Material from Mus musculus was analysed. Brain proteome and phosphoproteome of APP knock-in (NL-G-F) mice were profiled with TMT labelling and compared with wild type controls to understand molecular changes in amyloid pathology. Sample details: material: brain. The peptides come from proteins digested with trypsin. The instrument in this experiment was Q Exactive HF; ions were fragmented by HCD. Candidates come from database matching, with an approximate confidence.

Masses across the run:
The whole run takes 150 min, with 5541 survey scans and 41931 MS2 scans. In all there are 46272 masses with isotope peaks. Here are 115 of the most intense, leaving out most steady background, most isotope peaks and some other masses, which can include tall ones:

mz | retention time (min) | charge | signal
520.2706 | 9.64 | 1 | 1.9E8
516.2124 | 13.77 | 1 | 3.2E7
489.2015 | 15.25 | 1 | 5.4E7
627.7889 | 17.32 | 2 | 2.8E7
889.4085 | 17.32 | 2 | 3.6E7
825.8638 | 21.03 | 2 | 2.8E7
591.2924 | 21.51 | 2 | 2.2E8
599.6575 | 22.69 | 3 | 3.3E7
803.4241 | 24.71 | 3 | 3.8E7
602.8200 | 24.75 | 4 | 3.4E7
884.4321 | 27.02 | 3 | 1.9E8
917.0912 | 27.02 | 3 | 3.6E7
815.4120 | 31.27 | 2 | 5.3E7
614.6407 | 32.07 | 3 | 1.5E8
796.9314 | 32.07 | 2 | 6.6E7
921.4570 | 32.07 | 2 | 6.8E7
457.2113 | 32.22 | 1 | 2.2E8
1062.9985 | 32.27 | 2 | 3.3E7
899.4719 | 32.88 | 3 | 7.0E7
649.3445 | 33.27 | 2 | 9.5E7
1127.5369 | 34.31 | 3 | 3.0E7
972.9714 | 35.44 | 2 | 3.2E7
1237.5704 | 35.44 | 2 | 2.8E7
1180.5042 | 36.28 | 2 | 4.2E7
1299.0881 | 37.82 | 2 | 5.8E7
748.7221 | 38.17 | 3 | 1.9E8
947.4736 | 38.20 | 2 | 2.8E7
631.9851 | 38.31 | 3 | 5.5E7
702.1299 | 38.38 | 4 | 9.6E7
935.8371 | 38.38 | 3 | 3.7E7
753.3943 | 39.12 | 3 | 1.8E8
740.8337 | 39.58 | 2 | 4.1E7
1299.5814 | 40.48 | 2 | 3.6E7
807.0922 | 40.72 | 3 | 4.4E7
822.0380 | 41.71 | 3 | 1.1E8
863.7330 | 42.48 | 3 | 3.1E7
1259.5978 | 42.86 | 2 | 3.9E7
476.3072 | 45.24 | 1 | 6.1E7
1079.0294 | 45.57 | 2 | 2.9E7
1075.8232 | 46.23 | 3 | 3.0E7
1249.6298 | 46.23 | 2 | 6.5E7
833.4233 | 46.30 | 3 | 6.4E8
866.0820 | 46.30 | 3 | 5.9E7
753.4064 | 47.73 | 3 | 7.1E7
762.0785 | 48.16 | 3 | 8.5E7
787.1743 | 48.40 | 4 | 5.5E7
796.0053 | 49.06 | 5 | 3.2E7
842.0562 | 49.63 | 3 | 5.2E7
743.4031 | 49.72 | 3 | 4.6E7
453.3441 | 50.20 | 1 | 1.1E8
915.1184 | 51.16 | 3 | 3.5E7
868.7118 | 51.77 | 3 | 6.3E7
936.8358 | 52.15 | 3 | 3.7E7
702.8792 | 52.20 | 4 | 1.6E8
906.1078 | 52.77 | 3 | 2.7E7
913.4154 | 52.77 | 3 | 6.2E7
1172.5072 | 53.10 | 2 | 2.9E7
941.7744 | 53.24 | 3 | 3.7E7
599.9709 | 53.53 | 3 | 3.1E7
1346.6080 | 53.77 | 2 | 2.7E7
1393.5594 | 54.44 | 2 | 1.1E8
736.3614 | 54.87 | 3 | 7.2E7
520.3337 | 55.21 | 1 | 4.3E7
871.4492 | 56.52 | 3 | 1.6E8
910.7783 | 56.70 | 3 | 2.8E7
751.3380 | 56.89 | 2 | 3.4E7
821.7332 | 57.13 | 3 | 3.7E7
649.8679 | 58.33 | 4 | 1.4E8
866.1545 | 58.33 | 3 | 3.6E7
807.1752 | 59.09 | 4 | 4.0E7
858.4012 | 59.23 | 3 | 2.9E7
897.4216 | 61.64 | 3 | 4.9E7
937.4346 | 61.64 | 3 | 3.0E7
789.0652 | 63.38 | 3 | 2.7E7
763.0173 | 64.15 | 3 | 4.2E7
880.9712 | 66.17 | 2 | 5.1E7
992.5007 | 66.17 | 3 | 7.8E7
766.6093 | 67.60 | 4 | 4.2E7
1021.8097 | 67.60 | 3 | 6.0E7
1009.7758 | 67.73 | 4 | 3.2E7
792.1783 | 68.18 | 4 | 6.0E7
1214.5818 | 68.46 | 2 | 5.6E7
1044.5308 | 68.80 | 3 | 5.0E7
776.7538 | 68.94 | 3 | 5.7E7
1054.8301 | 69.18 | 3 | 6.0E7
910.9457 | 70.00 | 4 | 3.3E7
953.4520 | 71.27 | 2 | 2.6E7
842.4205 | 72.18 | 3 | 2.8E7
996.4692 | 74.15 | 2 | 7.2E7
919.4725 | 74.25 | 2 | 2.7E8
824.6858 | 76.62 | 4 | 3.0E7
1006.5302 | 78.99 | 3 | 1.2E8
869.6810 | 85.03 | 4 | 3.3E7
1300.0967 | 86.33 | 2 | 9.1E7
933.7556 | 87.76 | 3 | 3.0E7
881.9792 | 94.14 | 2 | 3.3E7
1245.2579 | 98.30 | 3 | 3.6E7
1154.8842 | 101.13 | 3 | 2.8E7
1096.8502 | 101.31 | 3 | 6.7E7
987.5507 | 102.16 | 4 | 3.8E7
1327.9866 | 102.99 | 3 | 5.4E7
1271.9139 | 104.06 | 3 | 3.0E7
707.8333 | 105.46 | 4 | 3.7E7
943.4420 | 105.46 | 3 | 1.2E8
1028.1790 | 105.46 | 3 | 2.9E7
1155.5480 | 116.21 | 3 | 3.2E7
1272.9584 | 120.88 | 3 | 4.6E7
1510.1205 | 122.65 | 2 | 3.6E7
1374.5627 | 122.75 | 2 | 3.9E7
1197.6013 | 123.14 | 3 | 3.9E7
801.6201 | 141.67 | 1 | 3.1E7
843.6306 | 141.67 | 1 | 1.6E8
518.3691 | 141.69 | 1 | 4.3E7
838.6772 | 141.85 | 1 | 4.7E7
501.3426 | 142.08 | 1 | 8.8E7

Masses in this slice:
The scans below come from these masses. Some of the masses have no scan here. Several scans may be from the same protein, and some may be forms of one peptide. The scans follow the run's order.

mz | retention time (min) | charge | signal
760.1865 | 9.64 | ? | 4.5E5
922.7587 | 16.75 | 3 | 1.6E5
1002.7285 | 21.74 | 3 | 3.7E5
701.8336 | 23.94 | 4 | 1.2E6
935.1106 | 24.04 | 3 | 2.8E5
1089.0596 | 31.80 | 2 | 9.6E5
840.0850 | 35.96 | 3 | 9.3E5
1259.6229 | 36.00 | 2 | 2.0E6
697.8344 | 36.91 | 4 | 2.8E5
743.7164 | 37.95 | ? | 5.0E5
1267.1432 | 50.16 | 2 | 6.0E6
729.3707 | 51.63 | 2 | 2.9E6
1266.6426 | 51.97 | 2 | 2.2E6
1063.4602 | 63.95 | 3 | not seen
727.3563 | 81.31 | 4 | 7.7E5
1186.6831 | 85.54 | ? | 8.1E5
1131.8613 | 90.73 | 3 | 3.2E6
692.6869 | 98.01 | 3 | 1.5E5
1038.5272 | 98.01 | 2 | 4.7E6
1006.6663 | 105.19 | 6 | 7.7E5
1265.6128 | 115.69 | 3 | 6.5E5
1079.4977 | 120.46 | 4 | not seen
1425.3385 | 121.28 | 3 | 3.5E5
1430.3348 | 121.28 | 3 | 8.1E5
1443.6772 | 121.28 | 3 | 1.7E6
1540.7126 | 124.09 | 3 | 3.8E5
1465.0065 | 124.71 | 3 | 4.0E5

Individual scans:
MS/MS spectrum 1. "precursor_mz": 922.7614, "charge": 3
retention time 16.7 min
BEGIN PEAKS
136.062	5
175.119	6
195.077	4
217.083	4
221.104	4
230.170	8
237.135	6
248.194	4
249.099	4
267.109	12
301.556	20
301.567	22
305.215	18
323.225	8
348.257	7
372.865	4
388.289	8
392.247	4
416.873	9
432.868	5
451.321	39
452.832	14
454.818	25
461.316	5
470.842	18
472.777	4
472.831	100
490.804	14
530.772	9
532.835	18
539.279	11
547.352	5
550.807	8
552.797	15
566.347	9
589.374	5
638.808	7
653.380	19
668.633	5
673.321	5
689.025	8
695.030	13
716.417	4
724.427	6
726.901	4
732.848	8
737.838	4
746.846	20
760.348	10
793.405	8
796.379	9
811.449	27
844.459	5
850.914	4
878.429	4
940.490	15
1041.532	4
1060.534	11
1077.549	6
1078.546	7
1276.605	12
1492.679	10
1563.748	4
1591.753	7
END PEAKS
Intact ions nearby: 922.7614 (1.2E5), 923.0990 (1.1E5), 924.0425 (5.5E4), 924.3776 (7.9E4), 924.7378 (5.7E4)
Interpretation: [TMTpro]-QRGS[Phospho]ETDTDSEVHESASDK[TMTpro]
Match confidence: 60%
Competing matches: [TMTpro]-QRGSET[Phospho]DTDSEVHESASDK[TMTpro] (prob. 20%); [TMTpro]-QRGSETDT[Phospho]DSEVHESASDK[TMTpro] (prob. 20%)
The site of the modification is ambiguous.
Protein: Protein PRRC2C (Prrc2c, Q3TLH4)
Explained peaks for the leading candidate: {"y1": 451.321, "y2": 566.347, "y3": 653.380, "y5": 811.449, "y6": 940.490, "y7": 1077.549, "y7++": 539.279, "b2": 589.374, "b5-H3PO4": 844.459, "b7-H3PO4": 1060.534, "b7-H3PO4++": 530.772, "b9-H3PO4": 1276.605, "b9-H3PO4++": 638.808, "b11-H3PO4": 1492.679, "b11-H3PO4++": 746.846, "b12-H3PO4": 1591.753, "cleaved tag": 305.215, "y7 13C": 1078.546}

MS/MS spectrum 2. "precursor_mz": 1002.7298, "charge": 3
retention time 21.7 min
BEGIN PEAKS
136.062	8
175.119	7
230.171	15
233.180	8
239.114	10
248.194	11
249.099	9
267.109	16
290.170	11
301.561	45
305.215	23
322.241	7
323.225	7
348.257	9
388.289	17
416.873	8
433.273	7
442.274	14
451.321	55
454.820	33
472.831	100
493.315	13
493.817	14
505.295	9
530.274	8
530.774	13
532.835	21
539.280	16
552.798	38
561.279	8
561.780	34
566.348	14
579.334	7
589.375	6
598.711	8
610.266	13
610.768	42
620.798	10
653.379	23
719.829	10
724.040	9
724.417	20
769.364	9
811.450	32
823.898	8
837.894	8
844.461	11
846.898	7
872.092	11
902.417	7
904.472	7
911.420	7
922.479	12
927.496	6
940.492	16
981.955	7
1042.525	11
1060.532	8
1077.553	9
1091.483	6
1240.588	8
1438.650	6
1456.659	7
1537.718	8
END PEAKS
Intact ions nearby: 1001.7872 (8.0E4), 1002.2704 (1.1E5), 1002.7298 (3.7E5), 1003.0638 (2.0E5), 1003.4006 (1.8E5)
Interpretation: none found

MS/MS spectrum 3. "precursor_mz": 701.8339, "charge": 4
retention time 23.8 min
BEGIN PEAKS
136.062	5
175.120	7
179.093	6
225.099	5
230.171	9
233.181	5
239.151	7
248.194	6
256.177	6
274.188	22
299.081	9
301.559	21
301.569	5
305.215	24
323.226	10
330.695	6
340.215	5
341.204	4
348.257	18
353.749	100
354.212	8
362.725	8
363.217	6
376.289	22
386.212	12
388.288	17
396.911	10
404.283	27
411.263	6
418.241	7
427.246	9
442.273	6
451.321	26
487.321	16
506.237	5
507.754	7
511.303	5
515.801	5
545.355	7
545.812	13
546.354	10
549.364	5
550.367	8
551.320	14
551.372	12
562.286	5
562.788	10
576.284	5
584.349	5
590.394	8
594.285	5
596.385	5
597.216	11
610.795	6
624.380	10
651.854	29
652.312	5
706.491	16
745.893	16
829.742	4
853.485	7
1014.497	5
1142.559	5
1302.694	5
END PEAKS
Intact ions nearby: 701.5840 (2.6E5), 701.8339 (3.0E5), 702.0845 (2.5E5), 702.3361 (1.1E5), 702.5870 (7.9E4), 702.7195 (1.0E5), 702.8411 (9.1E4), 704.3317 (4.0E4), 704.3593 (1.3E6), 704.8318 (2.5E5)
Interpretation: [+304.2071]-VM[+15.9949]HTQC[+58.0055]HSTPDS[+79.9663]AEDVRK[+304.2071] with an M+1 precursor
Match confidence: 90%
Protein: Alpha-2-HS-glycoprotein (Ahsg, P29699)
Explained peaks: {"y1": 451.321, "y3": 706.491, "y3++": 353.749, "y4++": 411.263, "y6++": 511.303, "y6+++": 341.204, "y8++": 652.312, "b1": 404.283, "b2": 551.320, "y2-NH3": 590.394, "y7-H3PO4++": 545.812, "y9-H3PO4": 1302.694, "y9-H3PO4++": 651.854, "y11-H3PO4++": 745.893, "b2-CH4SO": 487.321, "b3-CH4SO": 624.380, "b4-H2O++": 386.212, "b5-CH4SO": 853.485, "b6-CH4SO": 1014.497, "a1": 376.289, "internal-HS": 225.099, "internal-VR": 256.177, "internal-C[+58.0055]H": 299.081, "cleaved tag": 305.215}

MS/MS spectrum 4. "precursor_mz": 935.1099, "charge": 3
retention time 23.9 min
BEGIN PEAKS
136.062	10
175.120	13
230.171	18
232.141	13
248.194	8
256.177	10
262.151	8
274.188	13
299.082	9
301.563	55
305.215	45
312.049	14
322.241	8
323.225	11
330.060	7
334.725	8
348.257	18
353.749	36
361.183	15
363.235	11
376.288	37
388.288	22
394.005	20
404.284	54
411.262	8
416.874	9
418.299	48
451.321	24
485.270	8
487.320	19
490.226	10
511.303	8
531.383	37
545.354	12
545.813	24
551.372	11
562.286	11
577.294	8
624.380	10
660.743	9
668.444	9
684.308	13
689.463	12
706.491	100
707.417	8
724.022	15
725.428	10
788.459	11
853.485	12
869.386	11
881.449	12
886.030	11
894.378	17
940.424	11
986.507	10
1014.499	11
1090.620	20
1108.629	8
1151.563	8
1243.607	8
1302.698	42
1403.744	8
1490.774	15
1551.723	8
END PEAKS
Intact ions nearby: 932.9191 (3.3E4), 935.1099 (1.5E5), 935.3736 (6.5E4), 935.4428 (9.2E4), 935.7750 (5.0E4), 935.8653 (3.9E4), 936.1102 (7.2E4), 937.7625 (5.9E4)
Interpretation: [+304.2071]-VM[+15.9949]HTQC[+58.0055]HSTPDS[+79.9663]AEDVRK[+304.2071]
Match confidence: 85%
Protein: Alpha-2-HS-glycoprotein (Ahsg, P29699)
Explained peaks: {"y1": 451.321, "y3": 706.491, "y3++": 353.749, "y4++": 411.262, "y6++": 511.303, "b1": 404.284, "y3-NH3": 689.463, "y7-H3PO4": 1090.620, "y7-H3PO4++": 545.813, "y9-H3PO4": 1302.698, "y10-H3PO4": 1403.744, "y11-H3PO4": 1490.774, "b2-CH4SO": 487.320, "b3-CH4SO": 624.380, "b4-CH4SO": 725.428, "b5-CH4SO": 853.485, "b6-CH4SO": 1014.499, "b7-CH4SO": 1151.563, "b11-CH4SO": 1551.723, "a1": 376.288, "cleaved tag": 305.215}

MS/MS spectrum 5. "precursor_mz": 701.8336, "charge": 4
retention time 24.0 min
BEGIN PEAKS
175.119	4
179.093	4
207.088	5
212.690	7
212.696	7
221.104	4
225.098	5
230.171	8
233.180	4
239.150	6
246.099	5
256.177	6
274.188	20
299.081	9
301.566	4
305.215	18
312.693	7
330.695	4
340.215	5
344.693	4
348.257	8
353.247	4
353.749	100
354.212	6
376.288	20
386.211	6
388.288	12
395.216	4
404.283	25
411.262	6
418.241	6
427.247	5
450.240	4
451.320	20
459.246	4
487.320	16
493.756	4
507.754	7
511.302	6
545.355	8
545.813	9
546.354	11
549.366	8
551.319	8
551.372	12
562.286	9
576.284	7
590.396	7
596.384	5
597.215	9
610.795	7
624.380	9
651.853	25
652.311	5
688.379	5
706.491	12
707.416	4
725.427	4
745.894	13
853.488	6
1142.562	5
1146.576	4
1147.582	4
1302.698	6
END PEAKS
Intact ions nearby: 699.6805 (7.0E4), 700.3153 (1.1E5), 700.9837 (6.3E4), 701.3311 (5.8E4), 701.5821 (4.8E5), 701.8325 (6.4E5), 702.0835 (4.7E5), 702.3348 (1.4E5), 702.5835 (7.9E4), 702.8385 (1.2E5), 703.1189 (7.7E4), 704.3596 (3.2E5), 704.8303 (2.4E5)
Interpretation: [+304.2071]-VM[+15.9949]HTQC[+58.0055]HSTPDS[+79.9663]AEDVRK[+304.2071] with an M+1 precursor
Match confidence: 90%
Protein: Alpha-2-HS-glycoprotein (Ahsg, P29699)
Explained peaks: {"y1": 451.320, "y3": 706.491, "y3++": 353.749, "y4++": 411.262, "y6++": 511.302, "y8++": 652.311, "b1": 404.283, "b2": 551.319, "b3": 688.379, "b3++": 344.693, "b4++": 395.216, "b5++": 459.246, "y2-NH3": 590.396, "y7-H3PO4++": 545.813, "y9-H3PO4": 1302.698, "y9-H3PO4++": 651.853, "y11-H3PO4++": 745.894, "b2-CH4SO": 487.320, "b3-CH4SO": 624.380, "b4-CH4SO": 725.427, "b4-H2O++": 386.211, "b5-CH4SO": 853.488, "b5-H2O++": 450.240, "a1": 376.288, "internal-HS-H2O": 207.088, "internal-HS": 225.098, "internal-VR": 256.177, "internal-C[+58.0055]H": 299.081, "cleaved tag": 305.215}

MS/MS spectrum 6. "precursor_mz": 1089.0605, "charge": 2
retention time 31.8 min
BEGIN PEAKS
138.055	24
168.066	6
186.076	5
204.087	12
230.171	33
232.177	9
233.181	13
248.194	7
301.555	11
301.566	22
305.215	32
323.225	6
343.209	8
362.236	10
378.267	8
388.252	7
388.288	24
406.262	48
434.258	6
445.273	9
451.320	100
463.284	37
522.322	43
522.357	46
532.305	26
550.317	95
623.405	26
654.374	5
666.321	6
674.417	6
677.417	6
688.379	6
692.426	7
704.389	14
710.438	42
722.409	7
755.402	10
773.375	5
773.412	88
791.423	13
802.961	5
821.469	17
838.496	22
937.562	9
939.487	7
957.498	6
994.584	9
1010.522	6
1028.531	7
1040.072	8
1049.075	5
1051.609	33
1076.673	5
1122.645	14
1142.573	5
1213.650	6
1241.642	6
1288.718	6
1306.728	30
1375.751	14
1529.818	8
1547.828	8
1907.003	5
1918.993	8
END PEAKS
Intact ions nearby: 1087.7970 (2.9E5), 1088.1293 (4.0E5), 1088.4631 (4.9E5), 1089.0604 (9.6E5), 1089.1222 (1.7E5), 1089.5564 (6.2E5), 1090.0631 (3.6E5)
Interpretation: [TMTpro]-TGSPGS[Phospho]PSAGGVQSTAK[TMTpro]
Match confidence: 55%
Competing matches: [TMTpro]-TGSPGSPS[Phospho]AGGVQSTAK[TMTpro] (prob. 40%)
The site of the modification is ambiguous.
Protein: Cytoplasmic dynein 1 light intermediate chain 2 (Dync1li2, Q6PDL0)
Explained peaks for the leading candidate: {"y1": 451.320, "y2": 522.357, "y3": 623.405, "y4": 710.438, "y5": 838.496, "y6": 937.562, "y7": 994.584, "y8": 1051.609, "y9": 1122.645, "y11": 1306.728, "b1": 406.262, "b2": 463.284, "b3": 550.317, "b5": 704.389, "y4-H2O": 692.426, "y5-NH3": 821.469, "y11-H2O": 1288.718, "y12-H3PO4": 1375.751, "y12-H3PO4++": 688.379, "y14-H3PO4": 1529.818, "b2-H2O": 445.273, "b3-H2O": 532.305, "b6-H3PO4": 773.412, "b8-H3PO4": 957.498, "b9-H3PO4": 1028.531, "b11-H3PO4": 1142.573, "b12-H3PO4": 1241.642, "a1": 378.267, "a3": 522.322, "precursor-H3PO4++": 1040.072, "cleaved tag": 305.215}

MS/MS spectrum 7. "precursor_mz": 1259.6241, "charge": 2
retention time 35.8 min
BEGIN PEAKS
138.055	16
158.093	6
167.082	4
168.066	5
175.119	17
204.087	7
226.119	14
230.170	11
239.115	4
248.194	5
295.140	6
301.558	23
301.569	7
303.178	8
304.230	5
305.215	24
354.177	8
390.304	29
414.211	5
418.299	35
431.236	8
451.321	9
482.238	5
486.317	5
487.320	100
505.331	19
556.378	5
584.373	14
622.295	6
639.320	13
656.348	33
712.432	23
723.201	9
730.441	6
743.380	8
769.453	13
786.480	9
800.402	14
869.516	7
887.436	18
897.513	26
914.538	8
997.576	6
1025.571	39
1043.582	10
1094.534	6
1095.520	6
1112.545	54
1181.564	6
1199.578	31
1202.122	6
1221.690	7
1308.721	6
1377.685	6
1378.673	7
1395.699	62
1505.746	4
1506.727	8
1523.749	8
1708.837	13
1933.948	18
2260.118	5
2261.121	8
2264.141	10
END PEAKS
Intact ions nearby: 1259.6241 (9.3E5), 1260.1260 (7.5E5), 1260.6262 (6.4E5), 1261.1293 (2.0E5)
Interpretation: [TMTpro]-LS[Phospho]PQGQQPVSPQSGSPQQQR
Match confidence: 99%
Protein: Synapsin-3 (Syn3, Q8JZP2)
Explained peaks: {"y1": 175.119, "y2": 303.178, "y3": 431.236, "y5": 656.348, "y6": 743.380, "y7": 800.402, "y8": 887.436, "y10": 1112.545, "y11": 1199.578, "y13": 1395.699, "y14": 1523.749, "y16": 1708.837, "y18": 1933.948, "b1": 418.299, "y1-NH3": 158.093, "y3-NH3": 414.211, "y5-NH3": 639.320, "y10-H2O": 1094.534, "y10-NH3": 1095.520, "y11-H2O": 1181.564, "y13-H2O": 1377.685, "y13-NH3": 1378.673, "y14-H2O": 1505.746, "y14-NH3": 1506.727, "b2-H3PO4": 487.320, "b3-H3PO4": 584.373, "b4-H3PO4": 712.432, "b5-H3PO4": 769.453, "b6-H3PO4": 897.513, "b7-H3PO4": 1025.571, "b9-H3PO4": 1221.690, "b10-H3PO4": 1308.721, "a1": 390.304, "internal-PQ": 226.119, "internal-QQP": 354.177, "internal-PQQQ": 482.238, "cleaved tag": 305.215}

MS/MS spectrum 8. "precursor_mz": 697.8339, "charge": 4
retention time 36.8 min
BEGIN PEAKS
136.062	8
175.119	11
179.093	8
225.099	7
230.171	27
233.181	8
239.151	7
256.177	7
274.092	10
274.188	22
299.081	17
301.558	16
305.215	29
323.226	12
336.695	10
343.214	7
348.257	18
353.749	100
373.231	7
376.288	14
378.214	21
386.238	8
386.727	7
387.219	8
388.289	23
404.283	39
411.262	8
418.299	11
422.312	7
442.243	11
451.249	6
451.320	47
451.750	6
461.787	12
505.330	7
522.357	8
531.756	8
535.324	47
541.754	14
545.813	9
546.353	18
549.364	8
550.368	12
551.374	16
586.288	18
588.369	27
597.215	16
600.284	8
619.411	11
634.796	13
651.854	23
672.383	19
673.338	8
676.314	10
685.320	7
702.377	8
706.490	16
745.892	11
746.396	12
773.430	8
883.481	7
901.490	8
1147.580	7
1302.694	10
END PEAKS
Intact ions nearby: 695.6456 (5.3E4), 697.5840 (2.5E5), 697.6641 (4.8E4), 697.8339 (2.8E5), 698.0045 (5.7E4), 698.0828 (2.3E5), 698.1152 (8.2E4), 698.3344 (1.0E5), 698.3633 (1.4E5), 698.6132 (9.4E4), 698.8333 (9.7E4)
Interpretation: [+304.2071]-VMHTQC[+58.0055]HSTPDS[+79.9663]AEDVRK[+304.2071] with an M+1 precursor
Match confidence: 80%
Competing matches: [+304.2071]-VMHTQC[+58.0055]HST[+79.9663]PDSAEDVRK[+304.2071] with an M+1 precursor (prob. 5%)
The site of the modification is ambiguous.
Protein: Alpha-2-HS-glycoprotein (Ahsg, P29699)
Explained peaks for the leading candidate: {"y1": 451.320, "y3": 706.490, "y3++": 353.749, "y4++": 411.262, "b1": 404.283, "b2": 535.324, "b3": 672.383, "b3++": 336.695, "b4": 773.430, "b4++": 387.219, "b5": 901.490, "b5++": 451.249, "b6++": 531.756, "b7++": 600.284, "y7-H3PO4++": 545.813, "y7-NH3++": 586.288, "y9-H3PO4": 1302.694, "y9-H3PO4++": 651.854, "y10-H3PO4++": 702.377, "y11-H3PO4++": 745.892, "b4-H2O++": 378.214, "b5-H2O": 883.481, "b5-H2O++": 442.243, "b8-H2O++": 634.796, "b9-H2O++": 685.320, "a1": 376.288, "internal-HS": 225.099, "internal-VR": 256.177, "internal-C[+58.0055]H": 299.081, "cleaved tag": 305.215, "b5++ 13C": 451.750, "y11-H3PO4++ 13C": 746.396}

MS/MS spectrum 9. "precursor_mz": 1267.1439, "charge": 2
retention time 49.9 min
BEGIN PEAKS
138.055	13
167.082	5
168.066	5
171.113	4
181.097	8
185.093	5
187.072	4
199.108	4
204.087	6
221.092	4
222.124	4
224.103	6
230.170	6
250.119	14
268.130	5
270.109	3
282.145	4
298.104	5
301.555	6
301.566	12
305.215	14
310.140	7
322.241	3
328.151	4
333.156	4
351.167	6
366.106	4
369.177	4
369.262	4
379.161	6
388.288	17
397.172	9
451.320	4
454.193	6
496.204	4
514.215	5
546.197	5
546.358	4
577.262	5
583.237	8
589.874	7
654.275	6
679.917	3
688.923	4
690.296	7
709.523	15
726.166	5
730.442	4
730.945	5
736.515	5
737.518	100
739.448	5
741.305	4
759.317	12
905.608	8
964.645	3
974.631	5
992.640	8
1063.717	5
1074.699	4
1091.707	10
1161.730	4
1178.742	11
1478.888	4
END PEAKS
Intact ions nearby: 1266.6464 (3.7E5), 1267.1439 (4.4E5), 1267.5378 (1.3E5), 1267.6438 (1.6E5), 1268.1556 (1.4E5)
Interpretation: [TMTpro]-K[TMTpro]PASVSPTTPTS[Phospho]PTEGEAS with an M+1 precursor
Match confidence: 75%
Competing matches: [TMTpro]-K[TMTpro]PASVSPTT[Phospho]PTSPTEGEAS with an M+1 precursor (prob. 10%)
The site of the modification is ambiguous.
Protein: Cytoplasmic dynein 1 light intermediate chain 1 (Dync1li1, Q8R1Q8)
Explained peaks for the leading candidate: {"y7": 690.296, "b1": 737.518, "b3": 905.608, "b4": 992.640, "b5": 1091.707, "b6": 1178.742, "b9++": 739.448, "y8-H3PO4": 759.317, "b4-H2O": 974.631, "b9-H2O++": 730.442, "a1": 709.523, "a4": 964.645, "a5": 1063.717, "internal-SP-H2O": 167.082, "internal-PT-CO": 171.113, "internal-PT-H2O": 181.097, "internal-SP": 185.093, "internal-EG": 187.072, "internal-PT": 199.108, "internal-PTE-H2O": 310.140, "internal-PTE": 328.151, "internal-PTS[Phospho]": 366.106, "internal-PTEGE": 514.215, "cleaved tag": 305.215, "b9-H2O++ 13C": 730.945}

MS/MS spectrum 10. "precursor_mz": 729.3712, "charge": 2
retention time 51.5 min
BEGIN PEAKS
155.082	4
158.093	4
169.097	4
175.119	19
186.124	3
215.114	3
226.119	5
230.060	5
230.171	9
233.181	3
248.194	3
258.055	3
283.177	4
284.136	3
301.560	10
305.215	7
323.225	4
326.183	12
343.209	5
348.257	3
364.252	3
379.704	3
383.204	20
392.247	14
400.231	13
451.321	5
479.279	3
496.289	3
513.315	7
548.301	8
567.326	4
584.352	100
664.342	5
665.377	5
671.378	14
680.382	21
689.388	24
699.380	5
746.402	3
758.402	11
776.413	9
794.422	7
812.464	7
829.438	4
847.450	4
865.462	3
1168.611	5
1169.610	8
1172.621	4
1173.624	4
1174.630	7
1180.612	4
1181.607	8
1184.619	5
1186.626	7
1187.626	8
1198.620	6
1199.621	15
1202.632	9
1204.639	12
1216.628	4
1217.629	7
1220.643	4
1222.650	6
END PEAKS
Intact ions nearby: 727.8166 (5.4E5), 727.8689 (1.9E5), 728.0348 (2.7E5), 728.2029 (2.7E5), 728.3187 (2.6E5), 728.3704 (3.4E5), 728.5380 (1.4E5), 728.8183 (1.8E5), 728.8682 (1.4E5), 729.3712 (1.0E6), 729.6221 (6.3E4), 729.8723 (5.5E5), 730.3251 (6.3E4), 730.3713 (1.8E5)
Interpretation: [TMTpro]-SSS[Phospho]LDALGPAR
Match confidence: 98%
Protein: Uncharacterized protein C1orf198 homolog (Q8C3W1)
Explained peaks: {"y1": 175.119, "y3": 343.209, "y4": 400.231, "y5": 513.315, "y6": 584.352, "y7": 699.380, "y8": 812.464, "b1": 392.247, "b2": 479.279, "y1-NH3": 158.093, "y3-NH3": 326.183, "y4-NH3": 383.204, "y5-NH3": 496.289, "y6-NH3": 567.326, "b3-H3PO4": 548.301, "b5-H3PO4": 776.413, "b6-H3PO4": 847.450, "a1": 364.252, "precursor-H3PO4++": 680.382, "internal-GP": 155.082, "internal-PA": 169.097, "internal-GPA": 226.119, "cleaved tag": 305.215}

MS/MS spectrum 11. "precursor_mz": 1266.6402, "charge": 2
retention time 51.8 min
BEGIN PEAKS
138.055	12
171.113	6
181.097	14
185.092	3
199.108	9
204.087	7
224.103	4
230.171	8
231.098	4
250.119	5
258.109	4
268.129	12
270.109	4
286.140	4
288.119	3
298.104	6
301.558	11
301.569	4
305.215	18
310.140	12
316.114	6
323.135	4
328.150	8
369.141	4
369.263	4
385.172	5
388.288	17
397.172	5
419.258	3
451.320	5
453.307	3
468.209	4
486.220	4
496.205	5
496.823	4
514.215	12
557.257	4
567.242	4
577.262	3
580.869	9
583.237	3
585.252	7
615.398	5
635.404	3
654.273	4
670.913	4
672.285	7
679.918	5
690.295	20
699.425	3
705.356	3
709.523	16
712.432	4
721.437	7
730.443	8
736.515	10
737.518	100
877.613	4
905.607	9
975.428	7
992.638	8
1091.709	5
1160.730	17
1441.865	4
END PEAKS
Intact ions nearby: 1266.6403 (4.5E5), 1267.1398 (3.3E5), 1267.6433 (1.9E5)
Interpretation: [TMTpro]-K[TMTpro]PASVS[Phospho]PTTPTSPTEGEAS
Match confidence: 90%
Protein: Cytoplasmic dynein 1 light intermediate chain 1 (Dync1li1, Q8R1Q8)
Explained peaks: {"y7": 690.295, "y10": 975.428, "b1": 737.518, "b3": 905.607, "b4": 992.638, "b5": 1091.709, "y3-H2O": 288.119, "y7-H2O": 672.285, "b6-H3PO4": 1160.730, "b9-H3PO4++": 730.443, "a1": 709.523, "a3": 877.613, "internal-GEA": 258.109, "internal-PTS-H2O": 268.129, "internal-PTS": 286.140, "internal-EGE-H2O": 298.104, "internal-PTE-H2O": 310.140, "internal-EGE": 316.114, "internal-PTE": 328.150, "internal-PTEG": 385.172, "internal-PTEGE": 514.215, "internal-PTEGEA": 585.252, "cleaved tag": 305.215}

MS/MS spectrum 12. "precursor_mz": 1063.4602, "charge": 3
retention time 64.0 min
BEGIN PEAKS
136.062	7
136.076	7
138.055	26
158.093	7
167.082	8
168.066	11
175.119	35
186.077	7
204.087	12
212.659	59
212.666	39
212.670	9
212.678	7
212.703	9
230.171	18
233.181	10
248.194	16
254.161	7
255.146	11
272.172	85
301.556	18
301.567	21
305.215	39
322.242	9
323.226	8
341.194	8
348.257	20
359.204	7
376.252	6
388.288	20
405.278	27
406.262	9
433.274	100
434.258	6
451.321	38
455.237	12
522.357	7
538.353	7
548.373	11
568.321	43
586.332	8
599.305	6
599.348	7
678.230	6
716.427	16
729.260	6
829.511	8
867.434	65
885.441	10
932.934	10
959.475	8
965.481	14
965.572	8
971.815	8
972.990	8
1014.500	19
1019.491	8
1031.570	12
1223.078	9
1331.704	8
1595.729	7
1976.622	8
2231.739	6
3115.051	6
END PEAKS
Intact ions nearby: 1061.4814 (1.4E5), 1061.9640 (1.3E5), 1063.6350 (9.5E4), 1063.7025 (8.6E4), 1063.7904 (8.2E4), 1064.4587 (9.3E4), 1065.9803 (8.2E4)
Interpretation: [TMTpro]-QPSVISDASAAEGDRS[Phospho]ST[Phospho]PSDINS[Phospho]PR
Match confidence: 30%
Competing matches: [TMTpro]-QPSVISDASAAEGDRSS[Phospho]T[Phospho]PSDINS[Phospho]PR (prob. 30%); [TMTpro]-QPSVISDAS[Phospho]AAEGDRSST[Phospho]PSDINS[Phospho]PR (prob. 10%); [TMTpro]-QPSVIS[Phospho]DASAAEGDRSST[Phospho]PSDINS[Phospho]PR (prob. 5%)
The site of the modification is ambiguous.
Protein: Kazrin (Kazn, Q69ZS8), if the peptide is right
Explained peaks for the leading candidate: {"y1": 175.119, "y2": 272.172, "b1": 433.274, "b4": 716.427, "b5": 829.511, "b7": 1031.570, "b11": 1331.704, "y1-NH3": 158.093, "y2-H2O": 254.161, "y2-NH3": 255.146, "y3-H3PO4": 341.194, "y4-H3PO4": 455.237, "y5-H3PO4": 568.321, "y8-H3PO4": 867.434, "b3-H2O": 599.348, "b17-H3PO4++": 972.990, "a1": 405.278, "internal-PSVISD": 599.305, "cleaved tag": 305.215}

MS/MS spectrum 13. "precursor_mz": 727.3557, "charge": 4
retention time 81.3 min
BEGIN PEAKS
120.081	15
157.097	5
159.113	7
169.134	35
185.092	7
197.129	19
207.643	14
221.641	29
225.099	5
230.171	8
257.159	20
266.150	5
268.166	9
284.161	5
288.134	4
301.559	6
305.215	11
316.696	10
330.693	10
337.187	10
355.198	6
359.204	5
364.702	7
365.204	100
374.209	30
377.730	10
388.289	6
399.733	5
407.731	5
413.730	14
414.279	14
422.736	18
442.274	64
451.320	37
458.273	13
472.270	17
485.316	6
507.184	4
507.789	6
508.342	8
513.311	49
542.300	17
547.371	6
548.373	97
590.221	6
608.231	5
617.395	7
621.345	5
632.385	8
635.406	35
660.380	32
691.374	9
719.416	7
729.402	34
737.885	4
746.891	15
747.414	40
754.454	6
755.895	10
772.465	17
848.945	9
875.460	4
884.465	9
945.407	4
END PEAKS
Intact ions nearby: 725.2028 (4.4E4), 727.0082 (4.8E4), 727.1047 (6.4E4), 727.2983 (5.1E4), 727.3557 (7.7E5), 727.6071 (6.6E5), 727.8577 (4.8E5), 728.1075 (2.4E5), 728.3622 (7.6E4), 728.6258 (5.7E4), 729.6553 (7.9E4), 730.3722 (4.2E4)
Interpretation: [TMTpro]-HAFSPVAS[Phospho]VESAS[Phospho]GETLHSPK[TMTpro]
Match confidence: 55%
Competing matches: [TMTpro]-HAFSPVAS[Phospho]VESASGET[Phospho]LHSPK[TMTpro] (prob. 25%); [TMTpro]-HAFSPVAS[Phospho]VES[Phospho]ASGETLHSPK[TMTpro] (prob. 10%)
The site of the modification is ambiguous.
Protein: Alpha-2-HS-glycoprotein (Ahsg, P29699)
Explained peaks for the leading candidate: {"y1": 451.320, "y2": 548.373, "y3": 635.406, "y4": 772.465, "b1": 442.274, "b1++": 221.641, "b2": 513.311, "b2++": 257.159, "b3": 660.380, "b3++": 330.693, "b4": 747.414, "b4++": 374.209, "b5++": 422.736, "b6++": 472.270, "b7++": 507.789, "y3-H2O": 617.395, "y4-H2O": 754.454, "y4-H2O++": 377.730, "y9-H3PO4++": 621.345, "b4-H2O": 729.402, "b4-H2O++": 365.204, "b5-H2O++": 413.730, "b8-H3PO4++": 542.300, "a1": 414.279, "a2": 485.316, "a3": 632.385, "a4": 719.416, "internal-SP-CO": 157.097, "internal-PV-CO": 169.134, "internal-SP": 185.092, "internal-PV": 197.129, "internal-HS": 225.099, "internal-SPV-H2O": 266.150, "internal-PVA": 268.166, "internal-SPV": 284.161, "internal-SPVA": 355.198, "imm(F)": 120.081, "cleaved tag": 305.215}

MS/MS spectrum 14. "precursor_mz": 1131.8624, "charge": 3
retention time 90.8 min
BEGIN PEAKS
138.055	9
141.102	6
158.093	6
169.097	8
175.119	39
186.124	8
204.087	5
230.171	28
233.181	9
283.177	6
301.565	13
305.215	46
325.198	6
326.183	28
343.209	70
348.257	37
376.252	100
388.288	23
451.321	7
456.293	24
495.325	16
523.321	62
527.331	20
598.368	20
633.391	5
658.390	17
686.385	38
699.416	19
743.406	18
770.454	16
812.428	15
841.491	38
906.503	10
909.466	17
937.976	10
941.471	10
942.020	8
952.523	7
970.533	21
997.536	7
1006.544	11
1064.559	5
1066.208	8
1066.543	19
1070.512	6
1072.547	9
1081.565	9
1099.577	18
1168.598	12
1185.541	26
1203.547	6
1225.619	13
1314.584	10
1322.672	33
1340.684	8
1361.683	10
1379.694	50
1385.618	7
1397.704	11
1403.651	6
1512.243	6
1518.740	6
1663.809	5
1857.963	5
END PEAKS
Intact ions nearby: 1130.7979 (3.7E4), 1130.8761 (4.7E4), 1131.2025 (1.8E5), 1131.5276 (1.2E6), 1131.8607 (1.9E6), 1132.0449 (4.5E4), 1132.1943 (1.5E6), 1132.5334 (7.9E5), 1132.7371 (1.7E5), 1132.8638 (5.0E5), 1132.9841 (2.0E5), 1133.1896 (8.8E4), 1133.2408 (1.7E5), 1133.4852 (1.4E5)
Interpretation: [TMTpro]-AFYGS[Phospho]EEDEAK[TMTpro]GPGS[Phospho]EEAATAALPAR with an M+1 precursor
Match confidence: 99%
Protein: AP-3 complex subunit beta-2 (Ap3b2, Q9JME5)
Explained peaks: {"y1": 175.119, "y3": 343.209, "y4": 456.293, "y5": 527.331, "y6": 598.368, "y7": 699.416, "y8": 770.454, "y9": 841.491, "y10": 970.533, "y11": 1099.577, "b1": 376.252, "b2": 523.321, "b3": 686.385, "b4": 743.406, "y1-NH3": 158.093, "y3-H2O": 325.198, "y3-NH3": 326.183, "y10-H2O": 952.523, "y11-H2O": 1081.565, "y12-H3PO4": 1168.598, "y13-H3PO4": 1225.619, "y14-H3PO4": 1322.672, "y15-H3PO4": 1379.694, "y16-H3PO4++": 906.503, "y17-H3PO4++": 942.020, "y18-H3PO4++": 1006.544, "b5-H3PO4": 812.428, "b6-H3PO4": 941.471, "b7-H3PO4": 1070.512, "b8-H3PO4": 1185.541, "b9-H3PO4": 1314.584, "b10-H3PO4": 1385.618, "b11-H3PO4++": 909.466, "b12-H3PO4++": 937.976, "a1": 348.257, "a2": 495.325, "a3": 658.390, "internal-PA-CO": 141.102, "internal-PA": 169.097, "internal-EAK[TMTpro]": 633.391, "cleaved tag": 305.215}

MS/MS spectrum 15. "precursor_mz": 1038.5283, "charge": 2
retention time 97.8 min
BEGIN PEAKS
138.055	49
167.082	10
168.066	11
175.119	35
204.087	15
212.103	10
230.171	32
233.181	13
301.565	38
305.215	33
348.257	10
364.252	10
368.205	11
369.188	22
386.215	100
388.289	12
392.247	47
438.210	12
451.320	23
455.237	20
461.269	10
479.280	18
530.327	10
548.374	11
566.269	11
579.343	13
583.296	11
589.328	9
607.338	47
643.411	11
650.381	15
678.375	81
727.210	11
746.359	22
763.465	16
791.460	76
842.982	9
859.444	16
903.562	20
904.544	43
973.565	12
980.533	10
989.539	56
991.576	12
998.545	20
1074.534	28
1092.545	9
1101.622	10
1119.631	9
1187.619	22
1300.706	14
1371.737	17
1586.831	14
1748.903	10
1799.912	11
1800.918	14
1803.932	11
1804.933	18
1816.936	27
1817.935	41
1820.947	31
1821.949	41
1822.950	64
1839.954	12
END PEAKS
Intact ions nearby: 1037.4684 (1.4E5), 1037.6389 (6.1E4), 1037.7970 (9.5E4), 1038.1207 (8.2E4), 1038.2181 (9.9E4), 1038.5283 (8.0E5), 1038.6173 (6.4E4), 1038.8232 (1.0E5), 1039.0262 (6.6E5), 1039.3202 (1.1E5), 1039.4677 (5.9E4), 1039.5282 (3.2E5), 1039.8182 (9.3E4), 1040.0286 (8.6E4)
Interpretation: [TMTpro]-SSQALLSQLYQS[Phospho]PNR
Match confidence: 99%
Protein: ELAV-like protein 4 (Elavl4, Q61701)
Explained peaks: {"y1": 175.119, "y3": 386.215, "b1": 392.247, "b2": 479.280, "b3": 607.338, "b4": 678.375, "b5": 791.460, "b6": 904.544, "b7": 991.576, "b8": 1119.631, "y3-H2O": 368.205, "y3-NH3": 369.188, "y4-H3PO4": 455.237, "y5-H3PO4": 583.296, "y6-H3PO4": 746.359, "y7-H3PO4": 859.444, "y9-H3PO4": 1074.534, "y10-H3PO4": 1187.619, "y11-H3PO4": 1300.706, "y12-H3PO4": 1371.737, "y14-H3PO4": 1586.831, "b2-H2O": 461.269, "b3-H2O": 589.328, "b7-H2O": 973.565, "b8-H2O": 1101.622, "a1": 364.252, "a3": 579.343, "a4": 650.381, "a5": 763.465, "precursor-H3PO4++": 989.539, "internal-PN": 212.103, "cleaved tag": 305.215}

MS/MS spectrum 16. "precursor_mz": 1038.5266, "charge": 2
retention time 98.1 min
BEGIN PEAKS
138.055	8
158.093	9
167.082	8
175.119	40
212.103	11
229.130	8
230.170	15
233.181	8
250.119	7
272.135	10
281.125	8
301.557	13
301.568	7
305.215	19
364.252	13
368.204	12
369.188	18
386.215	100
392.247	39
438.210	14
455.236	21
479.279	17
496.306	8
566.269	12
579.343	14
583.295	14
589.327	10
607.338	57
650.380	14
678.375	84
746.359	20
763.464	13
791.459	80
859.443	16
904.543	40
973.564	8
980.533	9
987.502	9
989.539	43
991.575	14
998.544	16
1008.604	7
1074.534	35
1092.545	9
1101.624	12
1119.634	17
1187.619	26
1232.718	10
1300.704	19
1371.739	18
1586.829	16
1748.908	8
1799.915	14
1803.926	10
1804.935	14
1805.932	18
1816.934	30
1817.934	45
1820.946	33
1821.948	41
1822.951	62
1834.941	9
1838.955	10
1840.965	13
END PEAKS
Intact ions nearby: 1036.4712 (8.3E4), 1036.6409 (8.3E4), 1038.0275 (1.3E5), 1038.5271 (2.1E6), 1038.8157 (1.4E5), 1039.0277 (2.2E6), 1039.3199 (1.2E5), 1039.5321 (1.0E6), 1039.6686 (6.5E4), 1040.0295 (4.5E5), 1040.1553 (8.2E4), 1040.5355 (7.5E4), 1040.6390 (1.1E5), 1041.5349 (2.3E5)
Same precursor as scan 15 and at about the same time. Shared peaks include scan 15's b3, b4, b5, b6, b7, b8, y1 and y3.
Interpretation: [TMTpro]-SSQALLSQLYQS[Phospho]PNR
Match confidence: 99%
Protein: ELAV-like protein 4 (Elavl4, Q61701)
Explained peaks: {"y1": 175.119, "y3": 386.215, "b1": 392.247, "b2": 479.279, "b3": 607.338, "b4": 678.375, "b5": 791.459, "b6": 904.543, "b7": 991.575, "b8": 1119.634, "b9": 1232.718, "y1-NH3": 158.093, "y2-NH3": 272.135, "y3-H2O": 368.204, "y3-NH3": 369.188, "y4-H3PO4": 455.236, "y5-H3PO4": 583.295, "y6-H3PO4": 746.359, "y7-H3PO4": 859.443, "y8-H3PO4": 987.502, "y9-H3PO4": 1074.534, "y10-H3PO4": 1187.619, "y11-H3PO4": 1300.704, "y12-H3PO4": 1371.739, "y14-H3PO4": 1586.829, "b3-H2O": 589.327, "b7-H2O": 973.564, "b8-H2O": 1101.624, "a1": 364.252, "a3": 579.343, "a4": 650.380, "a5": 763.464, "precursor-H3PO4++": 989.539, "internal-PN": 212.103, "cleaved tag": 305.215}

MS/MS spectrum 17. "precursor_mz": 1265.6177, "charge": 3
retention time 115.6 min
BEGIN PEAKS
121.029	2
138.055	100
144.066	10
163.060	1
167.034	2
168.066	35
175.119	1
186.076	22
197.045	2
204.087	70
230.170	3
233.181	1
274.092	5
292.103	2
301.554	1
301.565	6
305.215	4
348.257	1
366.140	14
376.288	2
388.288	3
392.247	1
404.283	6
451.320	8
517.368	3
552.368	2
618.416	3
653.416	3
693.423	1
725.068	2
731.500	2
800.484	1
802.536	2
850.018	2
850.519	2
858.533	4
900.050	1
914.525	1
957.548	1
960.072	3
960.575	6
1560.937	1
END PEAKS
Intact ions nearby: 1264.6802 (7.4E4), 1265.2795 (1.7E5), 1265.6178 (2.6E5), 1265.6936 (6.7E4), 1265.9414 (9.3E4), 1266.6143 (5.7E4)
Interpretation: [TMTpro]-VLTLANFTTK[TMTpro] with an N-glycan of about 2077 Da, composition not settled, taking the precursor as the M+2 isotope peak
Match confidence: 90%
Protein: Thy-1 membrane glycoprotein (Thy1, P01831)
Explained peaks: {"y1": 451.320, "y2": 552.368, "y3": 653.416, "y4": 800.484, "y5": 914.525, "b1": 404.283, "b2": 517.368, "b3": 618.416, "b4": 731.500, "b5": 802.536, "a1": 376.288, "ox HexNAc fragment": 138.055, "ox HexNAc fragment": 144.066, "ox HexNAc-2H2O": 168.066, "ox HexNAc-H2O": 186.076, "ox HexNAc": 204.087, "ox HexHexNAc": 366.140, "Y0++": 858.533, "Y1++": 960.072, "cleaved tag": 305.215, "Y1++ 13C": 960.575}

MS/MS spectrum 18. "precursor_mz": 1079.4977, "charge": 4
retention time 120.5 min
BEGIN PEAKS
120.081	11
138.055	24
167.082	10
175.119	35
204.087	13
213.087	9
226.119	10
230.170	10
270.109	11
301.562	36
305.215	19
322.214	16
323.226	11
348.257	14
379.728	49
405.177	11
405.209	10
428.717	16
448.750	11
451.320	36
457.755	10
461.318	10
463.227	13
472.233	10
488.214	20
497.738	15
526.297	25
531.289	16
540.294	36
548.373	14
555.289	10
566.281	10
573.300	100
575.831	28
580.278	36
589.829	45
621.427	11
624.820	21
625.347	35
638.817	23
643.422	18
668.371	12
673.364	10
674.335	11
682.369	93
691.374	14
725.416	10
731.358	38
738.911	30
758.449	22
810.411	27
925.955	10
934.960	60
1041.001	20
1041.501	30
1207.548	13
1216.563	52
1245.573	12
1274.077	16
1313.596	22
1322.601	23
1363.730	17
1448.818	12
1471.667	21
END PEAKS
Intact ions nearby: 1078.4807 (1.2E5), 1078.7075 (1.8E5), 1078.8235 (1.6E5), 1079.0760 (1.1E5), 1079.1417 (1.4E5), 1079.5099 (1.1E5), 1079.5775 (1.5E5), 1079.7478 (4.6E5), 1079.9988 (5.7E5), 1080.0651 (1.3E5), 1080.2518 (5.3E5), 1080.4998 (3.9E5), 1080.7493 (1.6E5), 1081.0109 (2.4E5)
Interpretation: [TMTpro]-RLS[Phospho]DSSFVANLPNGYMPDLQRPESSSSSPAS[Phospho]PATER
Match confidence: 98%
Protein: Synapsin-3 (Syn3, Q8JZP2)
Explained peaks: {"y1": 175.119, "y3": 405.209, "y5": 573.300, "b1": 461.318, "b4++": 428.717, "b5++": 472.233, "b8++": 638.817, "b9++": 674.335, "b10++": 731.358, "y5-H2O": 555.289, "y8-H3PO4": 810.411, "y13-H3PO4": 1245.573, "y15-H3PO4": 1471.667, "y18-H3PO4++": 934.960, "y20-H3PO4++": 1041.001, "y23-H3PO4++": 1216.563, "b3-H3PO4": 643.422, "b3-H3PO4++": 322.214, "b4-H3PO4": 758.449, "b4-H3PO4++": 379.728, "b5-H2O++": 463.227, "b7-H3PO4++": 540.294, "b7-H2O++": 580.278, "b8-H3PO4++": 589.829, "b9-H3PO4++": 625.347, "b10-H3PO4": 1363.730, "b10-H3PO4++": 682.369, "b11-H3PO4++": 738.911, "internal-PD": 213.087, "imm(F)": 120.081, "cleaved tag": 305.215, "y20-H3PO4++ 13C": 1041.501}

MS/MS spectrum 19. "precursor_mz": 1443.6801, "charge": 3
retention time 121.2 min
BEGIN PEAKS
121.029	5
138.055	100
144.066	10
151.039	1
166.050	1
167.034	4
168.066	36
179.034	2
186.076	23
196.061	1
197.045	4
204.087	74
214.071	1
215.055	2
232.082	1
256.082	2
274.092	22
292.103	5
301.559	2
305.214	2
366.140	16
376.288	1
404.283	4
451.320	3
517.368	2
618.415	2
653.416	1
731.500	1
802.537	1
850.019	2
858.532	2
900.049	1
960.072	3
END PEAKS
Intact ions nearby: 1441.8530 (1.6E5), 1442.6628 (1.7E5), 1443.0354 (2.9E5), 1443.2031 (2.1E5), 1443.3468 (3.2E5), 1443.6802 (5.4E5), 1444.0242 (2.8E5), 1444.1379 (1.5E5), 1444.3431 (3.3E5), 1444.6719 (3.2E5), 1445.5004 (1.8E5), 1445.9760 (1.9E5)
Interpretation: [TMTpro]-VLTLANFTTK[TMTpro] with an N-glycan of about 2612 Da, composition not settled, taking the precursor as the M+1 isotope peak
Match confidence: 90%
Protein: Thy-1 membrane glycoprotein (Thy1, P01831)
Explained peaks: {"y1": 451.320, "y3": 653.416, "b1": 404.283, "b2": 517.368, "b3": 618.415, "b4": 731.500, "b5": 802.537, "a1": 376.288, "ox HexNAc fragment": 138.055, "ox HexNAc fragment": 144.066, "ox HexNAc-2H2O": 168.066, "ox HexNAc-H2O": 186.076, "ox HexNAc": 204.087, "ox NeuAc-H2O": 274.092, "ox NeuAc": 292.103, "ox HexHexNAc": 366.140, "Y0++": 858.532, "Y1++": 960.072, "cleaved tag": 305.214}

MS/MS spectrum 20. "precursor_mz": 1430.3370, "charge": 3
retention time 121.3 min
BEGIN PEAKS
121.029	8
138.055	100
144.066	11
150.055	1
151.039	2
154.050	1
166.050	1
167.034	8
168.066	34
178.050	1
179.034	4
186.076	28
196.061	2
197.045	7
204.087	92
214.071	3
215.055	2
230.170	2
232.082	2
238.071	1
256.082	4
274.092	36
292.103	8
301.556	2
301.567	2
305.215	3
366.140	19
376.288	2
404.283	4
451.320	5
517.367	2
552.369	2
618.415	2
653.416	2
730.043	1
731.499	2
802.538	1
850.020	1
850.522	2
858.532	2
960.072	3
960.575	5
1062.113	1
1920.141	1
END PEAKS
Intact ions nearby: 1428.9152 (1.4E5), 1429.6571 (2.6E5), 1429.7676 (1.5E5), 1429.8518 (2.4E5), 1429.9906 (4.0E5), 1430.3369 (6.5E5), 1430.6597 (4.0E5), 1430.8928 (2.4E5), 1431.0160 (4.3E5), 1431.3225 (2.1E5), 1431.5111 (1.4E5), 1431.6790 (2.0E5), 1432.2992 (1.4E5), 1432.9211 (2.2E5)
Interpretation: [TMTpro]-VLTLANFTTK[TMTpro], glycosylated (about 2571 Da of glycan, composition uncertain), taking the precursor as the M+2 isotope peak
Match confidence: 90%
Protein: Thy-1 membrane glycoprotein (Thy1, P01831)
Explained peaks: {"y1": 451.320, "y2": 552.369, "y3": 653.416, "b1": 404.283, "b2": 517.367, "b3": 618.415, "b4": 731.499, "b5": 802.538, "a1": 376.288, "ox HexNAc fragment": 138.055, "ox HexNAc fragment": 144.066, "ox HexNAc-2H2O": 168.066, "ox HexNAc-H2O": 186.076, "ox HexNAc": 204.087, "ox NeuAc-H2O": 274.092, "ox NeuAc": 292.103, "ox HexHexNAc": 366.140, "Y0++": 858.532, "Y1++": 960.072, "cleaved tag": 305.215, "Y1++ 13C": 960.575}

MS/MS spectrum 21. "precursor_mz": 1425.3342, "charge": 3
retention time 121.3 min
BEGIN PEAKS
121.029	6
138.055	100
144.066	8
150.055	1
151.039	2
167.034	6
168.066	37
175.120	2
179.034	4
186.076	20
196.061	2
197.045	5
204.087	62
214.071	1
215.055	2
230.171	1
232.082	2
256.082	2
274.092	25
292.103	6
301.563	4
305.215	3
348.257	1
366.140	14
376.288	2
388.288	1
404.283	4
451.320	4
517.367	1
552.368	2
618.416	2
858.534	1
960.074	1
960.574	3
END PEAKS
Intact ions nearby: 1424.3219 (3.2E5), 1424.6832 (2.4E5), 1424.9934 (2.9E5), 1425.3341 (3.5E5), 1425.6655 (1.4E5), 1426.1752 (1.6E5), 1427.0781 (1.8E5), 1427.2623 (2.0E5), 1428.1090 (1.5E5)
Interpretation: [TMTpro]-VLTLANFTTK[TMTpro] carrying about 2556 Da of N-glycan of unsettled composition, taking the precursor as the M+2 isotope peak
Match confidence: 90%
Protein: Thy-1 membrane glycoprotein (Thy1, P01831)
Explained peaks: {"y1": 451.320, "y2": 552.368, "b1": 404.283, "b2": 517.367, "b3": 618.416, "a1": 376.288, "ox HexNAc fragment": 138.055, "ox HexNAc fragment": 144.066, "ox HexNAc-2H2O": 168.066, "ox HexNAc-H2O": 186.076, "ox HexNAc": 204.087, "ox HexHexNAc": 366.140, "Y0++": 858.534, "Y1++": 960.074, "cleaved tag": 305.215, "Y1++ 13C": 960.574}

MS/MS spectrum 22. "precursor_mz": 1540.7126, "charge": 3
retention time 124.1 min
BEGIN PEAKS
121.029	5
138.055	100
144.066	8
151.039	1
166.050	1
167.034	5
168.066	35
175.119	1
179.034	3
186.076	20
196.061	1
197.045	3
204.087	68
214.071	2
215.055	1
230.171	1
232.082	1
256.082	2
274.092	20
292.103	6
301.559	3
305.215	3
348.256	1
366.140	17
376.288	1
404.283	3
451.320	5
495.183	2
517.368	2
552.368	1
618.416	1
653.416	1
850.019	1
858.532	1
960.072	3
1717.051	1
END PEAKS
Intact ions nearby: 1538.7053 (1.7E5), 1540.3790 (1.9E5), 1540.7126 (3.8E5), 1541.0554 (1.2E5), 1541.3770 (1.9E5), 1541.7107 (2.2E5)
Interpretation: [TMTpro]-VLTLANFTTK[TMTpro], glycosylated (about 2903 Da of glycan, composition uncertain), taking the precursor as the M+1 isotope peak
Match confidence: 90%
Protein: Thy-1 membrane glycoprotein (Thy1, P01831)
Explained peaks: {"y1": 451.320, "y2": 552.368, "y3": 653.416, "b1": 404.283, "b2": 517.368, "b3": 618.416, "a1": 376.288, "ox HexNAc fragment": 138.055, "ox HexNAc fragment": 144.066, "ox HexNAc-2H2O": 168.066, "ox HexNAc-H2O": 186.076, "ox HexNAc": 204.087, "ox NeuAc-H2O": 274.092, "ox NeuAc": 292.103, "ox HexHexNAc": 366.140, "Y0++": 858.532, "Y1++": 960.072, "cleaved tag": 305.215}

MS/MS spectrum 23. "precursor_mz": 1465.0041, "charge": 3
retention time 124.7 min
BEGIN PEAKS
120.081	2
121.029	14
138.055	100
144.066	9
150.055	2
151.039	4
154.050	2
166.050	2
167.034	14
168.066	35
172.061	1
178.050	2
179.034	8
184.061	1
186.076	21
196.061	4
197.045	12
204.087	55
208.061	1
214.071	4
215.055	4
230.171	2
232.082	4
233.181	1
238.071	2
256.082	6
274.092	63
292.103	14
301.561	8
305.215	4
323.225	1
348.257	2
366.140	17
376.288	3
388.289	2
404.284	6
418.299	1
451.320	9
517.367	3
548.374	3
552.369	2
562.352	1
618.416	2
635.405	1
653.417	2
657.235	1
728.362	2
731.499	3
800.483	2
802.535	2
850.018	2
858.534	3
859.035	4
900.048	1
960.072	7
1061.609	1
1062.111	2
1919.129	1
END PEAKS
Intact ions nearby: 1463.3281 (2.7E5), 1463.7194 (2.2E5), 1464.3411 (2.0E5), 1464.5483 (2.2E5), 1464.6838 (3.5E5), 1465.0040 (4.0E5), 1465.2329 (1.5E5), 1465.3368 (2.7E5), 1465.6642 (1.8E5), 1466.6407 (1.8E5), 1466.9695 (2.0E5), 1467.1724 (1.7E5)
Interpretation: [TMTpro]-VLTLANFTTK[TMTpro] with an N-glycan of about 2677 Da, composition not settled
Match confidence: 90%
Protein: Thy-1 membrane glycoprotein (Thy1, P01831)
Explained peaks: {"y1": 451.320, "y2": 552.369, "y3": 653.417, "y4": 800.483, "b1": 404.284, "b2": 517.367, "b3": 618.416, "b4": 731.499, "b5": 802.535, "y3-H2O": 635.405, "a1": 376.288, "ox HexNAc fragment": 138.055, "ox HexNAc fragment": 144.066, "ox HexNAc-2H2O": 168.066, "ox HexNAc-H2O": 186.076, "ox HexNAc": 204.087, "ox HexHexNAc": 366.140, "Y0++": 858.534, "Y1++": 960.072, "Y2++": 1061.609, "Y1": 1919.129, "imm(F)": 120.081, "cleaved tag": 305.215, "Y0++ 13C": 859.035, "Y2++ 13C": 1062.111}

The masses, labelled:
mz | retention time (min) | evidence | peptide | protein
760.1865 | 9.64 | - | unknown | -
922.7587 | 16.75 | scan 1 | [TMTpro]-QRGS[Phospho]ETDTDSEVHESASDK[TMTpro] (site uncertain) | Prrc2c
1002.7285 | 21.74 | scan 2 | unknown | -
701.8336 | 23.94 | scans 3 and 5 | [+304.2071]-VM[+15.9949]HTQC[+58.0055]HSTPDS[+79.9663]AEDVRK[+304.2071] with an M+1 precursor | Ahsg
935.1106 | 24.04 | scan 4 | [+304.2071]-VM[+15.9949]HTQC[+58.0055]HSTPDS[+79.9663]AEDVRK[+304.2071] | Ahsg
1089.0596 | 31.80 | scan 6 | [TMTpro]-TGSPGS[Phospho]PSAGGVQSTAK[TMTpro] (site uncertain) | Dync1li2
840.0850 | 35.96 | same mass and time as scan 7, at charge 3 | [TMTpro]-LS[Phospho]PQGQQPVSPQSGSPQQQR | Syn3
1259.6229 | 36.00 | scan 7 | [TMTpro]-LS[Phospho]PQGQQPVSPQSGSPQQQR | Syn3
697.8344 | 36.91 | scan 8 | [+304.2071]-VMHTQC[+58.0055]HSTPDS[+79.9663]AEDVRK[+304.2071] with an M+1 precursor (site uncertain) | Ahsg
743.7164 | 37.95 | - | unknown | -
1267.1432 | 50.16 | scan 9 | [TMTpro]-K[TMTpro]PASVSPTTPTS[Phospho]PTEGEAS with an M+1 precursor (site uncertain) | Dync1li1
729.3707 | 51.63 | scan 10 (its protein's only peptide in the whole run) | [TMTpro]-SSS[Phospho]LDALGPAR | Uncharacterized protein C1orf198 homolog (Q8C3W1) (rests on one peptide)
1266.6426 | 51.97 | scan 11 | [TMTpro]-K[TMTpro]PASVS[Phospho]PTTPTSPTEGEAS | Dync1li1
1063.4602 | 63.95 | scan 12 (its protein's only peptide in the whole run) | [TMTpro]-QPSVISDASAAEGDRS[Phospho]ST[Phospho]PSDINS[Phospho]PR (only a guess) | Kazn, if the peptide is right (rests on one peptide)
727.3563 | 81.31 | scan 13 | [TMTpro]-HAFSPVAS[Phospho]VESAS[Phospho]GETLHSPK[TMTpro] (site uncertain) | Ahsg
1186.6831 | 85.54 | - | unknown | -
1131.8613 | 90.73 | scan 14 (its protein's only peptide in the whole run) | [TMTpro]-AFYGS[Phospho]EEDEAK[TMTpro]GPGS[Phospho]EEAATAALPAR with an M+1 precursor | Ap3b2 (rests on one peptide)
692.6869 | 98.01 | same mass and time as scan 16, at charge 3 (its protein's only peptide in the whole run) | [TMTpro]-SSQALLSQLYQS[Phospho]PNR | Elavl4 (rests on one peptide)
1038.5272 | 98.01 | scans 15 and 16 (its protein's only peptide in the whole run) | [TMTpro]-SSQALLSQLYQS[Phospho]PNR | Elavl4 (rests on one peptide)
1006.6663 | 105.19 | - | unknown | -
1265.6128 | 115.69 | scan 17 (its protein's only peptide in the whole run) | [TMTpro]-VLTLANFTTK[TMTpro] with an N-glycan of about 2077 Da, composition not settled, taking the precursor as the M+2 isotope peak | Thy1 (rests on one peptide)
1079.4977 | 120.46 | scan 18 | [TMTpro]-RLS[Phospho]DSSFVANLPNGYMPDLQRPESSSSSPAS[Phospho]PATER | Syn3
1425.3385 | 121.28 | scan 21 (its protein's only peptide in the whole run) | [TMTpro]-VLTLANFTTK[TMTpro], glycosylated (about 2556 Da of glycan, composition uncertain), taking the precursor as the M+2 isotope peak | Thy1 (rests on one peptide)
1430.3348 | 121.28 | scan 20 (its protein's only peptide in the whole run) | [TMTpro]-VLTLANFTTK[TMTpro], glycosylated (about 2571 Da of glycan, composition uncertain), taking the precursor as the M+2 isotope peak | Thy1 (rests on one peptide)
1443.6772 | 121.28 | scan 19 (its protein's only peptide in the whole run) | [TMTpro]-VLTLANFTTK[TMTpro], glycosylated (about 2612 Da of glycan, composition uncertain), taking the precursor as the M+1 isotope peak | Thy1 (rests on one peptide)
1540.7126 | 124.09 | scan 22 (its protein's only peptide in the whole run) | [TMTpro]-VLTLANFTTK[TMTpro] plus an N-glycan near 2903 Da; its composition is open, taking the precursor as the M+1 isotope peak | Thy1 (rests on one peptide)
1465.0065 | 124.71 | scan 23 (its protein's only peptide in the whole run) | [TMTpro]-VLTLANFTTK[TMTpro] carrying about 2677 Da of N-glycan of unsettled composition | Thy1 (rests on one peptide)

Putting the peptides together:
- Scans 3, 4, 5, 8 and 13: 2 peptides of Alpha-2-HS-glycoprotein (Ahsg, P29699). These scans cover residues 127-144 and 302-322 of its 345 residues.
- Scans 7 and 18: 2 peptides of Synapsin-3 (Syn3, Q8JZP2). These scans cover residues 7-42 and 460-479 of its 579 residues.